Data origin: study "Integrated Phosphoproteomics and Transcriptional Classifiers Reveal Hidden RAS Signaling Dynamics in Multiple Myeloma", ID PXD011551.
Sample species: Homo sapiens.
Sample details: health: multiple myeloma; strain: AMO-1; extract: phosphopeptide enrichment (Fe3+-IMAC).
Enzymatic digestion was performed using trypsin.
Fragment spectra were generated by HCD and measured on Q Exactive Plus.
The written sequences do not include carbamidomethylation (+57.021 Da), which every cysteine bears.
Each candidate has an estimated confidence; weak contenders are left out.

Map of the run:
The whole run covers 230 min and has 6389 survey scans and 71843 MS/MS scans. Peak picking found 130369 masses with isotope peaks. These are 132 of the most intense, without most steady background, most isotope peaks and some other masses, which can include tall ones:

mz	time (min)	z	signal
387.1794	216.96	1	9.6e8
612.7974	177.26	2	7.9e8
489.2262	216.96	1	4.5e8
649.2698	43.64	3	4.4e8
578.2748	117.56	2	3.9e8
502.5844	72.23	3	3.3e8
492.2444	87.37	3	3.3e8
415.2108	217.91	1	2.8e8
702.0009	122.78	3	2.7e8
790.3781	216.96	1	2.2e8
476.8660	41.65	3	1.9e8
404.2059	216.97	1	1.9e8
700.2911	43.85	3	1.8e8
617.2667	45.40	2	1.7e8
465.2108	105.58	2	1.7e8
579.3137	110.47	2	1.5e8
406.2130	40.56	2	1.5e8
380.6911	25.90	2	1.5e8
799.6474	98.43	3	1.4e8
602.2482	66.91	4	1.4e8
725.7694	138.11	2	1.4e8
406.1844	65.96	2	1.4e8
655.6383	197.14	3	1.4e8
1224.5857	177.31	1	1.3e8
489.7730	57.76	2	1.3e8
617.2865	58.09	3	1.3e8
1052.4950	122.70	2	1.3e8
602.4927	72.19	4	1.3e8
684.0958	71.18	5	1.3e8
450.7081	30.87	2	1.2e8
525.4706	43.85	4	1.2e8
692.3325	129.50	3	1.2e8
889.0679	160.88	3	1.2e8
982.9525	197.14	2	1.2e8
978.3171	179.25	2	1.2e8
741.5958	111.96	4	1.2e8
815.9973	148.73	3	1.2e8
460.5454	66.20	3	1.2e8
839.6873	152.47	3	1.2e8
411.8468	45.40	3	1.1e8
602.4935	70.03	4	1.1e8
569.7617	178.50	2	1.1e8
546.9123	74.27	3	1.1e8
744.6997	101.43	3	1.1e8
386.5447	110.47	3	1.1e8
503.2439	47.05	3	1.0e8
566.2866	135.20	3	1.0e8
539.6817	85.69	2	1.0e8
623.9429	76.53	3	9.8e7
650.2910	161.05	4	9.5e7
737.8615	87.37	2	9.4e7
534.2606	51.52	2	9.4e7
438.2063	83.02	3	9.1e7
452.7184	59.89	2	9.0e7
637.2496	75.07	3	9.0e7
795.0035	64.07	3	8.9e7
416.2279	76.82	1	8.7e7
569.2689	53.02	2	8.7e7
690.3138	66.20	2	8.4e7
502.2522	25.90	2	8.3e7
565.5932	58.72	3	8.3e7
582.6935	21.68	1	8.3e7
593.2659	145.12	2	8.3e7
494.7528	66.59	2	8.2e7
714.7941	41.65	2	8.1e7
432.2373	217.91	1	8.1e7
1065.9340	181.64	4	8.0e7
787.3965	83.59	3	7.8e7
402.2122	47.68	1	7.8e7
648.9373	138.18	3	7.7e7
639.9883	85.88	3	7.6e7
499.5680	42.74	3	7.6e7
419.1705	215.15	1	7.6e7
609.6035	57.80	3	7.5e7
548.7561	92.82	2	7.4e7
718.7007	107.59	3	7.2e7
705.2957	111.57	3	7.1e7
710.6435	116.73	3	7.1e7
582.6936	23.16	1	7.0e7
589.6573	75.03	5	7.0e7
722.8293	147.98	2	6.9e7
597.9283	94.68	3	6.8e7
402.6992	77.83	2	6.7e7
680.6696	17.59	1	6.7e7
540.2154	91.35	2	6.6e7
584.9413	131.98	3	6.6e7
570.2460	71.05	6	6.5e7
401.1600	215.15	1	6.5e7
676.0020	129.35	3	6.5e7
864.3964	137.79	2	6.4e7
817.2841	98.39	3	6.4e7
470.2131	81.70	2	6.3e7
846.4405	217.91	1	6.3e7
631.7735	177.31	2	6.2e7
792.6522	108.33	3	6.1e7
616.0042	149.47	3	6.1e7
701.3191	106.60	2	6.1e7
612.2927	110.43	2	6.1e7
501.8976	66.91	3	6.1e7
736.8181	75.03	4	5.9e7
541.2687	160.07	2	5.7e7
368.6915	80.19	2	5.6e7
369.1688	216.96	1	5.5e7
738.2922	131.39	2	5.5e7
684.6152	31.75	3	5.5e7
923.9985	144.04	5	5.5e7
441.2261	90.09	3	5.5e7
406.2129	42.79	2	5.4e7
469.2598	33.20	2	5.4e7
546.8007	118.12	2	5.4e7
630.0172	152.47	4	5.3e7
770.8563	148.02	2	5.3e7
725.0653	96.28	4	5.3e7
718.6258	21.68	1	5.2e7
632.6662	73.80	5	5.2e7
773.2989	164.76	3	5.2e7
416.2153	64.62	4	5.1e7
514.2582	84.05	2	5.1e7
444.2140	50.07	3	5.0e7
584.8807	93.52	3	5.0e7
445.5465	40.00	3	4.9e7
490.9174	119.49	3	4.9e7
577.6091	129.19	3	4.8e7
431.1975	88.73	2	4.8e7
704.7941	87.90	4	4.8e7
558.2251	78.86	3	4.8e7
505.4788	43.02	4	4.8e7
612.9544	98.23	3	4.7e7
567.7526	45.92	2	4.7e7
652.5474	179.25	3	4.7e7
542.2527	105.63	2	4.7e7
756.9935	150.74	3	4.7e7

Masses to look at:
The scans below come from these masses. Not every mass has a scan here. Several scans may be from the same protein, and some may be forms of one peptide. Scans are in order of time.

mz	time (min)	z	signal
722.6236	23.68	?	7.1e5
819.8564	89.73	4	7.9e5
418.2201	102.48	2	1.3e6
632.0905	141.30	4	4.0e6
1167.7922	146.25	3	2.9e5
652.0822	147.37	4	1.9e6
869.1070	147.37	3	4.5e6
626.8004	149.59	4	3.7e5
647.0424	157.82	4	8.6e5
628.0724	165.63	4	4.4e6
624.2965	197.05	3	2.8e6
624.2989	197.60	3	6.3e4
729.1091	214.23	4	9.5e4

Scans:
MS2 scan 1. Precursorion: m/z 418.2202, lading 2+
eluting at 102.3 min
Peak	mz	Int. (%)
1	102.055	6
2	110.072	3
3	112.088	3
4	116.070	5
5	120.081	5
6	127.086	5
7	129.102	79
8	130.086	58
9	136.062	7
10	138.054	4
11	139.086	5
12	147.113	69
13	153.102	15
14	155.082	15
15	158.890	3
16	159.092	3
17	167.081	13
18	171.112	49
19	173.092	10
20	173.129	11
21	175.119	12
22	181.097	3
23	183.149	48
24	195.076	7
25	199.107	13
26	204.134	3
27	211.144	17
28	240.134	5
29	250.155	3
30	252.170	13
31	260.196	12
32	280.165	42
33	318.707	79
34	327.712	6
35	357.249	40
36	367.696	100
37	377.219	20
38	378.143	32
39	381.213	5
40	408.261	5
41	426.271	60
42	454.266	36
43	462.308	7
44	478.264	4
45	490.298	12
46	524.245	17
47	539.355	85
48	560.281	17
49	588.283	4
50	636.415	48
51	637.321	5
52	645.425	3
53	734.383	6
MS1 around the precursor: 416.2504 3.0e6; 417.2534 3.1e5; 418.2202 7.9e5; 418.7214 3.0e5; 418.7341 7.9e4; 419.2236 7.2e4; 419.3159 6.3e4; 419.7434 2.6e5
Peptide call: TPIS(ph)PLK (confidence 0.90) or TPLS(ph)PLK (confidence 0.05)
Source protein: Anillin (ANLN, Q9NQW6) (or a close relative)
Matched peaks, assuming the first: 147.113: y1 | 260.196: y2 | 357.249: y3 | 524.245: y4 | 734.383: y6 | 367.696: y6^2+ | 199.107: b2 | 129.102: y1-H2O | 130.086: y1-NH3 | 426.271: y4-H3PO4 | 539.355: y5-H3PO4 | 318.707: y6-H3PO4^2+ | 181.097: b2-H2O | 381.213: b4-H3PO4 | 478.264: b5-H3PO4 | 171.112: a2 | 183.149: int. PI-CO | 211.144: int. PI | 378.143: int. PIS(ph)

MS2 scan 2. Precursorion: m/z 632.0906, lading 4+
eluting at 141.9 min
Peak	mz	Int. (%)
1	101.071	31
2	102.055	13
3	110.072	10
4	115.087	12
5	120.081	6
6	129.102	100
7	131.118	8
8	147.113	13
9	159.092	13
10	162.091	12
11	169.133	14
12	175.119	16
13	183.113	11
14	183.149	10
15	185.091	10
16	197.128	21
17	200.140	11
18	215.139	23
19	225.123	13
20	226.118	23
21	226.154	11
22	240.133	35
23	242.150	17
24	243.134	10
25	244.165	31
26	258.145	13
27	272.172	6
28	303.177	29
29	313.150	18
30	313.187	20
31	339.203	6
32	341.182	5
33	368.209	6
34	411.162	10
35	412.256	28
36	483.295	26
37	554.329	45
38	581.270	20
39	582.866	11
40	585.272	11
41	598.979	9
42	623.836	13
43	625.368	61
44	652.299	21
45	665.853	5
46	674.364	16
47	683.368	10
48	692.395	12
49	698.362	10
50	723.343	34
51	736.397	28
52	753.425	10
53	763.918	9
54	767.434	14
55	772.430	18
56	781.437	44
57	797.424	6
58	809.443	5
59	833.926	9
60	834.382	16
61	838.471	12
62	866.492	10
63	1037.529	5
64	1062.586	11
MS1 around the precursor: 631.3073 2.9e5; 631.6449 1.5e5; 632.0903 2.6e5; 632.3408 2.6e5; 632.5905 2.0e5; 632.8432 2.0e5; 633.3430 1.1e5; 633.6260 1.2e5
Peptide call: ELEKPIQSKPQSPVIQAAAVS(ph)PK (confidence 0.99)
Source protein: Brefeldin A-inhibited guanine nucleotide-exchange protein 2 (ARFGEF2, Q9Y6D5)
Matched peaks: 147.113: y1 | 244.165: y2 | 411.162: y3 | 581.270: y5 | 652.299: y6 | 723.343: y7 | 243.134: b2 | 838.471: b7 | 683.368: b12^2+ | 781.437: b14^2+ | 129.102: y1-H2O | 226.154: y2-H2O | 313.187: y3-H3PO4 | 412.256: y4-H3PO4 | 483.295: y5-H3PO4 | 242.150: y5-H3PO4^2+ | 554.329: y6-H3PO4 | 625.368: y7-H3PO4 | 753.425: y8-H3PO4 | 834.382: y8-NH3 | 225.123: b2-H2O | 692.395: b6-H2O | 674.364: b12-H2O^2+ | 772.430: b14-H2O^2+ | 102.055: a1 | 215.139: a2 | 169.133: int. PV-CO | 185.091: int. SP | 197.128: int. PV | 226.118: int. PQ | 240.133: int. EK-H2O | 258.145: int. EK | 313.150: int. PQS | 339.203: int. PIQ | 101.071: immonium Q

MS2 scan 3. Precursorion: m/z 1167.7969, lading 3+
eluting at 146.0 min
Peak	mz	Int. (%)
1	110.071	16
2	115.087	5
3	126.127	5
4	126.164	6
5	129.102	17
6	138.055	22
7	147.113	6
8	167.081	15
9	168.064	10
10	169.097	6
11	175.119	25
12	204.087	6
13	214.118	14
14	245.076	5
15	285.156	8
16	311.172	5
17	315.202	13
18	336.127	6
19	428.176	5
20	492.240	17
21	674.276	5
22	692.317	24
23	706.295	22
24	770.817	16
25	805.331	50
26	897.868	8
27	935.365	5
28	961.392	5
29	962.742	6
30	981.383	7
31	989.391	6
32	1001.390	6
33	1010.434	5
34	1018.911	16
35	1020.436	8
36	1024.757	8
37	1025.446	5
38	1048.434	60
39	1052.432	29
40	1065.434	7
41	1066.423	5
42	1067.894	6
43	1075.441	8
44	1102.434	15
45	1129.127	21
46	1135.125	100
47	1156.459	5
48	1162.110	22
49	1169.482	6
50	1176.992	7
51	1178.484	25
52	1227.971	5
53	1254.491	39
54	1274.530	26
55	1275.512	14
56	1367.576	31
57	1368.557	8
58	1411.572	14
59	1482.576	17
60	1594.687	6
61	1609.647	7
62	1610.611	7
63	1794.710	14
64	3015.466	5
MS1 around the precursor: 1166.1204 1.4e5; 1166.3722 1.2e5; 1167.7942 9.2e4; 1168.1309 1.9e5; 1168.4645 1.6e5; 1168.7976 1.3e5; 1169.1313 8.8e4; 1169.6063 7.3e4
Peptide call: SEDADRCTLPEHES(ph)PSQDISDACEAESTER (confidence 0.99)
Source protein: Leucine-rich repeat flightless-interacting protein 1 (LRRFIP1, Q32MZ4)
Matched peaks: 175.119: y1 | 492.240: y4 | 692.317: y6 | 981.383: y8 | 1052.432: y9 | 1254.491: y11 | 1367.576: y12 | 1482.576: y13 | 1794.710: y16 | 897.868: y16^2+ | 674.276: b6 | 935.365: b8 | 1048.434: b9 | 1274.530: b11 | 1411.572: b12 | 706.295: b12^2+ | 770.817: b13^2+ | 1067.894: b18^2+ | 1065.434: y19-H3PO4^2+ | 1178.484: y21-H3PO4^2+ | 1275.512: y22-NH3^2+ | 1609.647: b14-H3PO4 | 805.331: b14-H3PO4^2+ | 961.392: b17-H3PO4^2+ | 1001.390: b17-H2O^2+ | 1018.911: b18-H3PO4^2+ | 1075.441: b19-H3PO4^2+ | 1020.436: a9 | 1135.125: precursor-H3PO4^3+ | 1162.110: precursor-NH3^3+ | 245.076: int. ED | 428.176: int. PSQD | 110.071: immonium H

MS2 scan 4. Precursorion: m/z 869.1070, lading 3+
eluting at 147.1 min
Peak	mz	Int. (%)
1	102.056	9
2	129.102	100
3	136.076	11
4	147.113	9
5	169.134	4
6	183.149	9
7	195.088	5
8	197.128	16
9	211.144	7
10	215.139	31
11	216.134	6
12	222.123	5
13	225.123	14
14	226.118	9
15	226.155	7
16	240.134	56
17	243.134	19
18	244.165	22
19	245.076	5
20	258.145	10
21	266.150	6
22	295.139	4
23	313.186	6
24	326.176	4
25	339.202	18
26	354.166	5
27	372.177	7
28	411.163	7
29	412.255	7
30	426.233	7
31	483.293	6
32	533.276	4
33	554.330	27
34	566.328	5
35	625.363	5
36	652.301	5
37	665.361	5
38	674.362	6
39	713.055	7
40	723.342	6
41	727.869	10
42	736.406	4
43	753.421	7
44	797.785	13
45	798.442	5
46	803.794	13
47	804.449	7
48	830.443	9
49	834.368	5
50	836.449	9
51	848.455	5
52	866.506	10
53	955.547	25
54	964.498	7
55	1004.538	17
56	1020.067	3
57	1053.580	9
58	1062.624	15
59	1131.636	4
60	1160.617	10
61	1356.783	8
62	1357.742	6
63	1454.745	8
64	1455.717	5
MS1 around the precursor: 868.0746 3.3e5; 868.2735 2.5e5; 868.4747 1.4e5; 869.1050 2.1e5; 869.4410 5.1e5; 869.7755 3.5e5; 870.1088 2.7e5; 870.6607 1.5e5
Compared with scan 2, the neutral mass is about 79.97 Da heavier. Recurring here: that scan's b2, y1, y2, y3, y6 and y7.
Peptide call: ELEKPIQSKPQS(ph)PVIQAAAVS(ph)PK (confidence 0.98)
Source protein: Brefeldin A-inhibited guanine nucleotide-exchange protein 2 (ARFGEF2, Q9Y6D5)
Matched peaks: 147.113: y1 | 244.165: y2 | 411.163: y3 | 652.301: y6 | 723.342: y7 | 243.134: b2 | 372.177: b3 | 129.102: y1-H2O | 226.155: y2-H2O | 313.186: y3-H3PO4 | 412.255: y4-H3PO4 | 483.293: y5-H3PO4 | 554.330: y6-H3PO4 | 625.363: y7-H3PO4 | 753.421: y8-H3PO4 | 834.368: y8-NH3 | 866.506: y9-H3PO4 | 1062.624: y11-H3PO4 | 1454.745: y14-H3PO4 | 727.869: y14-H3PO4^2+ | 1004.538: y19-H3PO4^2+ | 225.123: b2-H2O | 354.166: b3-H2O | 674.362: b12-H3PO4^2+ | 102.056: a1 | 215.139: a2 | 836.449: precursor-H3PO4^3+ | 169.134: int. PV-CO | 183.149: int. PI-CO | 197.128: int. PV | 211.144: int. PI | 216.134: int. SK | 226.118: int. PQ | 240.134: int. EK-H2O | 258.145: int. EK | 339.202: int. PIQ | 426.233: int. PIQS

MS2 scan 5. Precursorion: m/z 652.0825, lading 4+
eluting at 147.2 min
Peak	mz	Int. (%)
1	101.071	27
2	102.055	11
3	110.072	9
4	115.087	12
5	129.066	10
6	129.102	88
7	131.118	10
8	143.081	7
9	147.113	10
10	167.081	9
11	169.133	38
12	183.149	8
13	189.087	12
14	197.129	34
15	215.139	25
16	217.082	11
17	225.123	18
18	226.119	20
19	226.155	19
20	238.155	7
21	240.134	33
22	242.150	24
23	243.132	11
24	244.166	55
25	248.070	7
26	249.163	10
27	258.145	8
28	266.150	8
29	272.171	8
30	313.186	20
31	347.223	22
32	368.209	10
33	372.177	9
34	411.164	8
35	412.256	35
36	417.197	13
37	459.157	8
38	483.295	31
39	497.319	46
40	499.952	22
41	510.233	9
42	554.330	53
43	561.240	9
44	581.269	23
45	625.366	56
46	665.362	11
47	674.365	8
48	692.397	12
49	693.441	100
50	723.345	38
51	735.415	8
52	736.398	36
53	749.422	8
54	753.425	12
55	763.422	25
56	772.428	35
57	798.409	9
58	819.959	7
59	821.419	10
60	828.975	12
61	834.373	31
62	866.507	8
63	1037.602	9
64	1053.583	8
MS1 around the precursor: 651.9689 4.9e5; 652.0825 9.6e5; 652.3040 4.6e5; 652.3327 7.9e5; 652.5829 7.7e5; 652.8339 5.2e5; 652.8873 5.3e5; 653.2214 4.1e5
The same neutral mass as scan 4, in a different charge state and at about the same time. Recurring here: scan 4's b2, b3, y1, y2, y3 and y7.
Peptide call: ELEKPIQSKPQS(ph)PVIQAAAVS(ph)PK (confidence 0.75) or ELEKPIQS(ph)KPQSPVIQAAAVS(ph)PK (confidence 0.20)
Source protein: Brefeldin A-inhibited guanine nucleotide-exchange protein 2 (ARFGEF2, Q9Y6D5)
Matched peaks, assuming the first: 147.113: y1 | 244.166: y2 | 411.164: y3 | 510.233: y4 | 581.269: y5 | 723.345: y7 | 243.132: b2 | 372.177: b3 | 821.419: b14^2+ | 129.102: y1-H2O | 226.155: y2-H2O | 313.186: y3-H3PO4 | 412.256: y4-H3PO4 | 483.295: y5-H3PO4 | 242.150: y5-H3PO4^2+ | 554.330: y6-H3PO4 | 625.366: y7-H3PO4 | 753.425: y8-H3PO4 | 834.373: y8-NH3 | 417.197: y8-H2O^2+ | 866.507: y9-H3PO4 | 225.123: b2-H2O | 692.397: b6-H2O | 674.365: b12-H3PO4^2+ | 772.428: b14-H3PO4^2+ | 828.975: b15-H3PO4^2+ | 102.055: a1 | 215.139: a2 | 115.087: int. AA-CO | 143.081: int. AA | 169.133: int. PV-CO | 197.129: int. PV | 226.119: int. PQ | 240.134: int. EK-H2O | 258.145: int. EK | 101.071: immonium Q

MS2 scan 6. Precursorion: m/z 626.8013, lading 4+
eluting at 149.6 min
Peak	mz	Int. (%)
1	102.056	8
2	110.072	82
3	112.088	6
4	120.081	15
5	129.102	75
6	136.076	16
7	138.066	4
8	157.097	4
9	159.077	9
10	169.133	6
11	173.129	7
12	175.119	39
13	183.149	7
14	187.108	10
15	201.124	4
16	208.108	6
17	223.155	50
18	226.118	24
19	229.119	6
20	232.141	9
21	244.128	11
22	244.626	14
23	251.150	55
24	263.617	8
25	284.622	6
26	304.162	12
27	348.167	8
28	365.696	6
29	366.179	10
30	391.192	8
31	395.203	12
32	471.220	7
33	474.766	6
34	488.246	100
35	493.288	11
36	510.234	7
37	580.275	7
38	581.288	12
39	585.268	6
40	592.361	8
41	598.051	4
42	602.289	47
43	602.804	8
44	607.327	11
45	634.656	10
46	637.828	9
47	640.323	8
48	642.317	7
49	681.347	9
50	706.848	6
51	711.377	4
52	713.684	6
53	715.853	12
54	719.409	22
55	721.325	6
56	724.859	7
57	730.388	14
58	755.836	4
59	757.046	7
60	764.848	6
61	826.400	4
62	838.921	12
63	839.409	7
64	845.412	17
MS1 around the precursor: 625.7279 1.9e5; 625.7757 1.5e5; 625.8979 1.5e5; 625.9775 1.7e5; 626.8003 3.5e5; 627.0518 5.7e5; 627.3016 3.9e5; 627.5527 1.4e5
Peptide call: HLDVDLDRQS(ph)LSSIDKNPSER (confidence 0.98)
Source protein: Brefeldin A-inhibited guanine nucleotide-exchange protein 2 (ARFGEF2, Q9Y6D5)
Matched peaks: 175.119: y1 | 304.162: y2 | 391.192: y3 | 488.246: y4 | 244.626: y4^2+ | 602.289: y5 | 730.388: y6 | 365.696: y6^2+ | 244.128: y6^3+ | 845.412: y7 | 642.317: y16^3+ | 713.684: y18^3+ | 251.150: b2 | 366.179: b3 | 580.275: b5 | 471.220: y4-NH3 | 585.268: y5-NH3 | 348.167: b3-H2O | 581.288: b10-H3PO4^2+ | 637.828: b11-H3PO4^2+ | 681.347: b12-H3PO4^2+ | 721.325: b12-H2O^2+ | 724.859: b13-H3PO4^2+ | 764.848: b13-H2O^2+ | 838.921: b15-H3PO4^2+ | 223.155: a2 | 173.129: int. LS-CO | 201.124: int. LS | 229.119: int. LD | 102.056: immonium E | 110.072: immonium H | 112.088: immonium R-NH3

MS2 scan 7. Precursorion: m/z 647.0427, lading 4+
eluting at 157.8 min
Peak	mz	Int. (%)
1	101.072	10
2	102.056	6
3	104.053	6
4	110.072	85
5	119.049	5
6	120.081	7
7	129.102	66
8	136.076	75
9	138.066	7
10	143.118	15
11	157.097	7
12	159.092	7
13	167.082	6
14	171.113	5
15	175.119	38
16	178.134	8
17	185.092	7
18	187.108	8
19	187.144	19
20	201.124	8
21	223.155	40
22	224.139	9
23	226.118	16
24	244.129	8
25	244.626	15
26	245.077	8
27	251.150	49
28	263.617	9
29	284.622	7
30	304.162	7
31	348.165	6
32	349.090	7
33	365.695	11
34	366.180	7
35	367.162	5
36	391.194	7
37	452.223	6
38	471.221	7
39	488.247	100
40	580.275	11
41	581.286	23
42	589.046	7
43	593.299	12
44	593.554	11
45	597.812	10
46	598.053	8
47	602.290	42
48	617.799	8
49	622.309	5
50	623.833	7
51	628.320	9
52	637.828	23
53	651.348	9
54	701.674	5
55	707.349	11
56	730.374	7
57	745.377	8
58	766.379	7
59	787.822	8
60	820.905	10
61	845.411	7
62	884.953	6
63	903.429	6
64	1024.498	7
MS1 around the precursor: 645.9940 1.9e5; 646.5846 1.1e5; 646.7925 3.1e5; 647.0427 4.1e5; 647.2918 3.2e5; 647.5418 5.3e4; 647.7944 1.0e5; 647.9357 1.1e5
Peptide call: HLDVDLDRQS(ph)LS(ph)SIDKNPSER selected as M+1 (confidence 0.55) or HLDVDLDRQS(ph)LSS(ph)IDKNPSER selected as M+1 (confidence 0.45)
Source protein: Brefeldin A-inhibited guanine nucleotide-exchange protein 2 (ARFGEF2, Q9Y6D5)
Matched peaks, assuming the first: 175.119: y1 | 304.162: y2 | 391.194: y3 | 488.247: y4 | 244.626: y4^2+ | 602.290: y5 | 365.695: y6^2+ | 244.129: y6^3+ | 845.411: y7 | 251.150: b2 | 366.180: b3 | 580.275: b5 | 471.221: y4-NH3 | 348.165: b3-H2O | 581.286: b10-H3PO4^2+ | 637.828: b11-H3PO4^2+ | 223.155: a2 | 157.097: int. PS-CO | 167.082: int. PS-H2O | 185.092: int. PS | 201.124: int. SI | 101.072: immonium Q | 102.056: immonium E | 110.072: immonium H

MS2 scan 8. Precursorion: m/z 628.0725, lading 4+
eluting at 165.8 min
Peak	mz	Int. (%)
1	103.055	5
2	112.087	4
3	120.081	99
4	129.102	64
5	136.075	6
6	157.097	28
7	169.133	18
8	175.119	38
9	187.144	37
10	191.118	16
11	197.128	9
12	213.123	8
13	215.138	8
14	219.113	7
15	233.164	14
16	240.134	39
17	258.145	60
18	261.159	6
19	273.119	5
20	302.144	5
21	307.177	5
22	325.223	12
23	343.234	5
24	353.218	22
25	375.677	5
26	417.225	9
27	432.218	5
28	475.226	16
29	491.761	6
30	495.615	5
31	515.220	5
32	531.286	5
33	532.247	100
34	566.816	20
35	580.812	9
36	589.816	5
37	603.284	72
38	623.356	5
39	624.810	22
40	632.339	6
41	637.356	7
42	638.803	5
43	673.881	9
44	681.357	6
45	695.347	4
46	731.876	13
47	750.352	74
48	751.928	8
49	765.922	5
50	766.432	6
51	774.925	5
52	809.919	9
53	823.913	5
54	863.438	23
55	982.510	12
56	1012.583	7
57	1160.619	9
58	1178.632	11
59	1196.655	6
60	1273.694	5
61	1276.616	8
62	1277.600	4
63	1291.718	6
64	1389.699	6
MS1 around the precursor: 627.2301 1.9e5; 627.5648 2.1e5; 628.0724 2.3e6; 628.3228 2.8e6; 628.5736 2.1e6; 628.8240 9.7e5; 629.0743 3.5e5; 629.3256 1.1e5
Peptide call: GVTIPYRPKPSSS(ph)PVIFAGGQDR (confidence 0.55) or GVTIPYRPKPSS(ph)SPVIFAGGQDR (confidence 0.15) or GVTIPYRPKPS(ph)SSPVIFAGGQDR (confidence 0.15)
Source protein: Poly(rC)-binding protein 2 (PCBP2, Q15366)
Matched peaks, assuming the first: 175.119: y1 | 475.226: y4 | 532.247: y5 | 603.284: y6 | 302.144: y6^2+ | 750.352: y7 | 375.677: y7^2+ | 863.438: y8 | 432.218: y8^2+ | 157.097: b2 | 258.145: b3 | 1012.583: b9 | 823.913: b15^2+ | 273.119: y2-NH3 | 515.220: y5-NH3 | 240.134: b3-H2O | 353.218: b4-H2O | 774.925: b15-H3PO4^2+ | 129.102: a2 | 169.133: int. PV-CO | 187.144: int. TI-CO | 191.118: int. FA-CO | 197.128: int. PV | 215.138: int. TI | 219.113: int. FA | 233.164: int. IF-CO | 261.159: int. IF | 417.225: int. PYR | 112.087: immonium R-NH3 | 120.081: immonium F | 136.075: immonium Y

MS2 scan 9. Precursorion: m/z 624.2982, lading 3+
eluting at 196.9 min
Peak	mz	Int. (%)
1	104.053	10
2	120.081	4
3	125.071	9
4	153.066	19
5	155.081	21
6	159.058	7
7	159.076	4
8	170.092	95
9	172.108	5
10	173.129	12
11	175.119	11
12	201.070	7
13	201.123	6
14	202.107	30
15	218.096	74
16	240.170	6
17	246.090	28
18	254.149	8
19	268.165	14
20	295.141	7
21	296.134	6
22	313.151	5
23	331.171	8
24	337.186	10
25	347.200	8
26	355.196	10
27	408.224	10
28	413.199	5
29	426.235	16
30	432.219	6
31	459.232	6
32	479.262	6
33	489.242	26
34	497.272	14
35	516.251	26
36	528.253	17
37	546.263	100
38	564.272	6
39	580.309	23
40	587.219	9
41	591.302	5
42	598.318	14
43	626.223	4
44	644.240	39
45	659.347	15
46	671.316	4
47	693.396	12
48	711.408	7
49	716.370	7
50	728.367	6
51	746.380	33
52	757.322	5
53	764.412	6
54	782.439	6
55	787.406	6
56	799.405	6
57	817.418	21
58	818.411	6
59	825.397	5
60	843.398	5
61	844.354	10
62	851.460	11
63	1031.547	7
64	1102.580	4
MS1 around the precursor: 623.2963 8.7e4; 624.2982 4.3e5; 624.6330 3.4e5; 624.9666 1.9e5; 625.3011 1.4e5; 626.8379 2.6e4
Peptide call: NMPGLSAATLASLGGTSS(ph)R (confidence 0.55) or NMPGLSAATLASLGGTS(ph)SR (confidence 0.40)
Source protein: Leucine-rich repeat flightless-interacting protein 1 (LRRFIP1, Q32MZ4)
Matched peaks, assuming the first: 175.119: y1 | 587.219: y5 | 644.240: y6 | 757.322: y7 | 844.354: y8 | 246.090: b2 | 671.316: b7 | 843.398: b9 | 331.171: y3-H3PO4 | 432.219: y4-H3PO4 | 489.242: y5-H3PO4 | 546.263: y6-H3PO4 | 626.223: y6-H2O | 659.347: y7-H3PO4 | 746.380: y8-H3PO4 | 817.418: y9-H3PO4 | 1031.547: y11-H3PO4 | 1102.580: y12-H3PO4 | 764.412: y17-H3PO4^2+ | 825.397: b9-H2O | 218.096: a2 | 155.081: int. PG | 159.076: int. SA | 173.129: int. LS-CO | 201.123: int. LS | 268.165: int. PGL | 355.196: int. PGLS | 426.235: int. PGLSA | 497.272: int. PGLSAA | 104.053: immonium M

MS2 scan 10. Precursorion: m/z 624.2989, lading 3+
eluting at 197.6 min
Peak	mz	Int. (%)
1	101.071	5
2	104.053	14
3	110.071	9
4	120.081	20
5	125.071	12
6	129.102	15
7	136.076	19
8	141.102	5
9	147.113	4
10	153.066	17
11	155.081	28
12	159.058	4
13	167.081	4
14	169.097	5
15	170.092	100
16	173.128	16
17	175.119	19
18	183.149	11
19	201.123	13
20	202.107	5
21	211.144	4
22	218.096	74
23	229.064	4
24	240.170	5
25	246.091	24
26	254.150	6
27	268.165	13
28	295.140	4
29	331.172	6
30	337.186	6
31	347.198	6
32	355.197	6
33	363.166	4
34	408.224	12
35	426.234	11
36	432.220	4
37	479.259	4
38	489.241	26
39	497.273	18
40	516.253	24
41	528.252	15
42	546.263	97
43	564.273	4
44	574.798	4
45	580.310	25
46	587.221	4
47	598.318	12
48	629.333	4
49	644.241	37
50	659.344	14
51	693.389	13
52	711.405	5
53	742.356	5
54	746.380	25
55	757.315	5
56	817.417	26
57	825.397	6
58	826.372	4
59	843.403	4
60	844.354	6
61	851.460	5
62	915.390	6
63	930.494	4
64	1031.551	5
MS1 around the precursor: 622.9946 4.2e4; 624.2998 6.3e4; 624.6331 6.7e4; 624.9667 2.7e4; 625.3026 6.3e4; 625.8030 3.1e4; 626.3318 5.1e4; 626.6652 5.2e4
Peptide call: NMPGLSAATLASLGGTSS(ph)R (confidence 0.55) or NMPGLSAATLASLGGTS(ph)SR (confidence 0.40)
Source protein: Leucine-rich repeat flightless-interacting protein 1 (LRRFIP1, Q32MZ4)
Matched peaks, assuming the first: 175.119: y1 | 587.221: y5 | 644.241: y6 | 757.315: y7 | 844.354: y8 | 915.390: y9 | 246.091: b2 | 742.356: b8 | 843.403: b9 | 331.172: y3-H3PO4 | 432.220: y4-H3PO4 | 489.241: y5-H3PO4 | 546.263: y6-H3PO4 | 659.344: y7-H3PO4 | 746.380: y8-H3PO4 | 817.417: y9-H3PO4 | 930.494: y10-H3PO4 | 1031.551: y11-H3PO4 | 229.064: b2-NH3 | 825.397: b9-H2O | 826.372: b9-NH3 | 218.096: a2 | 155.081: int. PG | 173.128: int. LS-CO | 201.123: int. LS | 268.165: int. PGL | 355.197: int. PGLS | 426.234: int. PGLSA | 497.273: int. PGLSAA | 104.053: immonium M

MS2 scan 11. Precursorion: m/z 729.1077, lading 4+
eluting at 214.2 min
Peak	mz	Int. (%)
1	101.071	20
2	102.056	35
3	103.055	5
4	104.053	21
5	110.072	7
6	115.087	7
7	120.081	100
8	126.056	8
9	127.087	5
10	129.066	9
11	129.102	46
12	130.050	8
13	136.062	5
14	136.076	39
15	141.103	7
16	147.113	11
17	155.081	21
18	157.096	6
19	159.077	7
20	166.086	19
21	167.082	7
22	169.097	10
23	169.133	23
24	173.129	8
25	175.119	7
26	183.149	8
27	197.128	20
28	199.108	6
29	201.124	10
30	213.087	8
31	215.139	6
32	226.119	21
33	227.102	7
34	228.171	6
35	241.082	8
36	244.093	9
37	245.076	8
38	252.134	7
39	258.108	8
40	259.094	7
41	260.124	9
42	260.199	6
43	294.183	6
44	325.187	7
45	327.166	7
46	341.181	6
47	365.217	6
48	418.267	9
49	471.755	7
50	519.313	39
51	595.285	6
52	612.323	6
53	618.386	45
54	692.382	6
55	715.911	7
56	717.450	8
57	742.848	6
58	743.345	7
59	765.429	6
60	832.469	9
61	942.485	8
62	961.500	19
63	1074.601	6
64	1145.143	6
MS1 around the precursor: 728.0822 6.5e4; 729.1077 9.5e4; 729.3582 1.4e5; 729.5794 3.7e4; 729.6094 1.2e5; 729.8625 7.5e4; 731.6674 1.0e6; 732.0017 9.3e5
Peptide call: GSS(ph)LSGTDDGAQEVVKDILEDVVTSAIK (confidence 0.30) or GSSLS(ph)GTDDGAQEVVKDILEDVVTSAIK (confidence 0.25) or GS(ph)SLSGTDDGAQEVVKDILEDVVTSAIK (confidence 0.25) or GSSLSGT(ph)DDGAQEVVKDILEDVVTSAIK (confidence 0.10)
Source protein: Brefeldin A-inhibited guanine nucleotide-exchange protein 2 (ARFGEF2, Q9Y6D5)
Matched peaks, assuming the first: 147.113: y1 | 260.199: y2 | 418.267: y4 | 519.313: y5 | 618.386: y6 | 717.450: y7 | 832.469: y8 | 1074.601: y10 | 715.911: y13^2+ | 765.429: y14^2+ | 129.102: y1-H2O | 201.124: y4-NH3^2+ | 327.166: b4-H3PO4 | 101.071: immonium Q | 102.056: immonium E

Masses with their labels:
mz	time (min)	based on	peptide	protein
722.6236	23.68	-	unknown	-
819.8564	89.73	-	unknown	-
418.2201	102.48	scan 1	TPIS(ph)PLK	ANLN (or a close relative)
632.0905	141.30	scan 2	ELEKPIQSKPQSPVIQAAAVS(ph)PK	ARFGEF2
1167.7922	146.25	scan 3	SEDADRCTLPEHES(ph)PSQDISDACEAESTER	LRRFIP1
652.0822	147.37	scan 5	ELEKPIQSKPQS(ph)PVIQAAAVS(ph)PK (site uncertain)	ARFGEF2
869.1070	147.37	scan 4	ELEKPIQSKPQS(ph)PVIQAAAVS(ph)PK	ARFGEF2
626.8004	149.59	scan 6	HLDVDLDRQS(ph)LSSIDKNPSER	ARFGEF2
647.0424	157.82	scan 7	HLDVDLDRQS(ph)LS(ph)SIDKNPSER selected as M+1 (site uncertain)	ARFGEF2
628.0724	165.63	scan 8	GVTIPYRPKPSSS(ph)PVIFAGGQDR (site uncertain)	PCBP2
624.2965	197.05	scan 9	NMPGLSAATLASLGGTSS(ph)R (site uncertain)	LRRFIP1
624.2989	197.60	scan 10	NMPGLSAATLASLGGTSS(ph)R (site uncertain)	LRRFIP1
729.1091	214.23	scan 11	GSS(ph)LSGTDDGAQEVVKDILEDVVTSAIK (site uncertain)	ARFGEF2

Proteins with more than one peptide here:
- Scans 2, 4, 5, 6, 7 and 11: 3 peptides of Brefeldin A-inhibited guanine nucleotide-exchange protein 2 (ARFGEF2, Q9Y6D5). These scans cover residues 207-229, 275-302 and 1502-1522 of its 1785 residues.
- Scans 3, 9 and 10: 2 peptides of Leucine-rich repeat flightless-interacting protein 1 (LRRFIP1, Q32MZ4). These scans cover residues 99-117 and 720-749 of its 808 residues.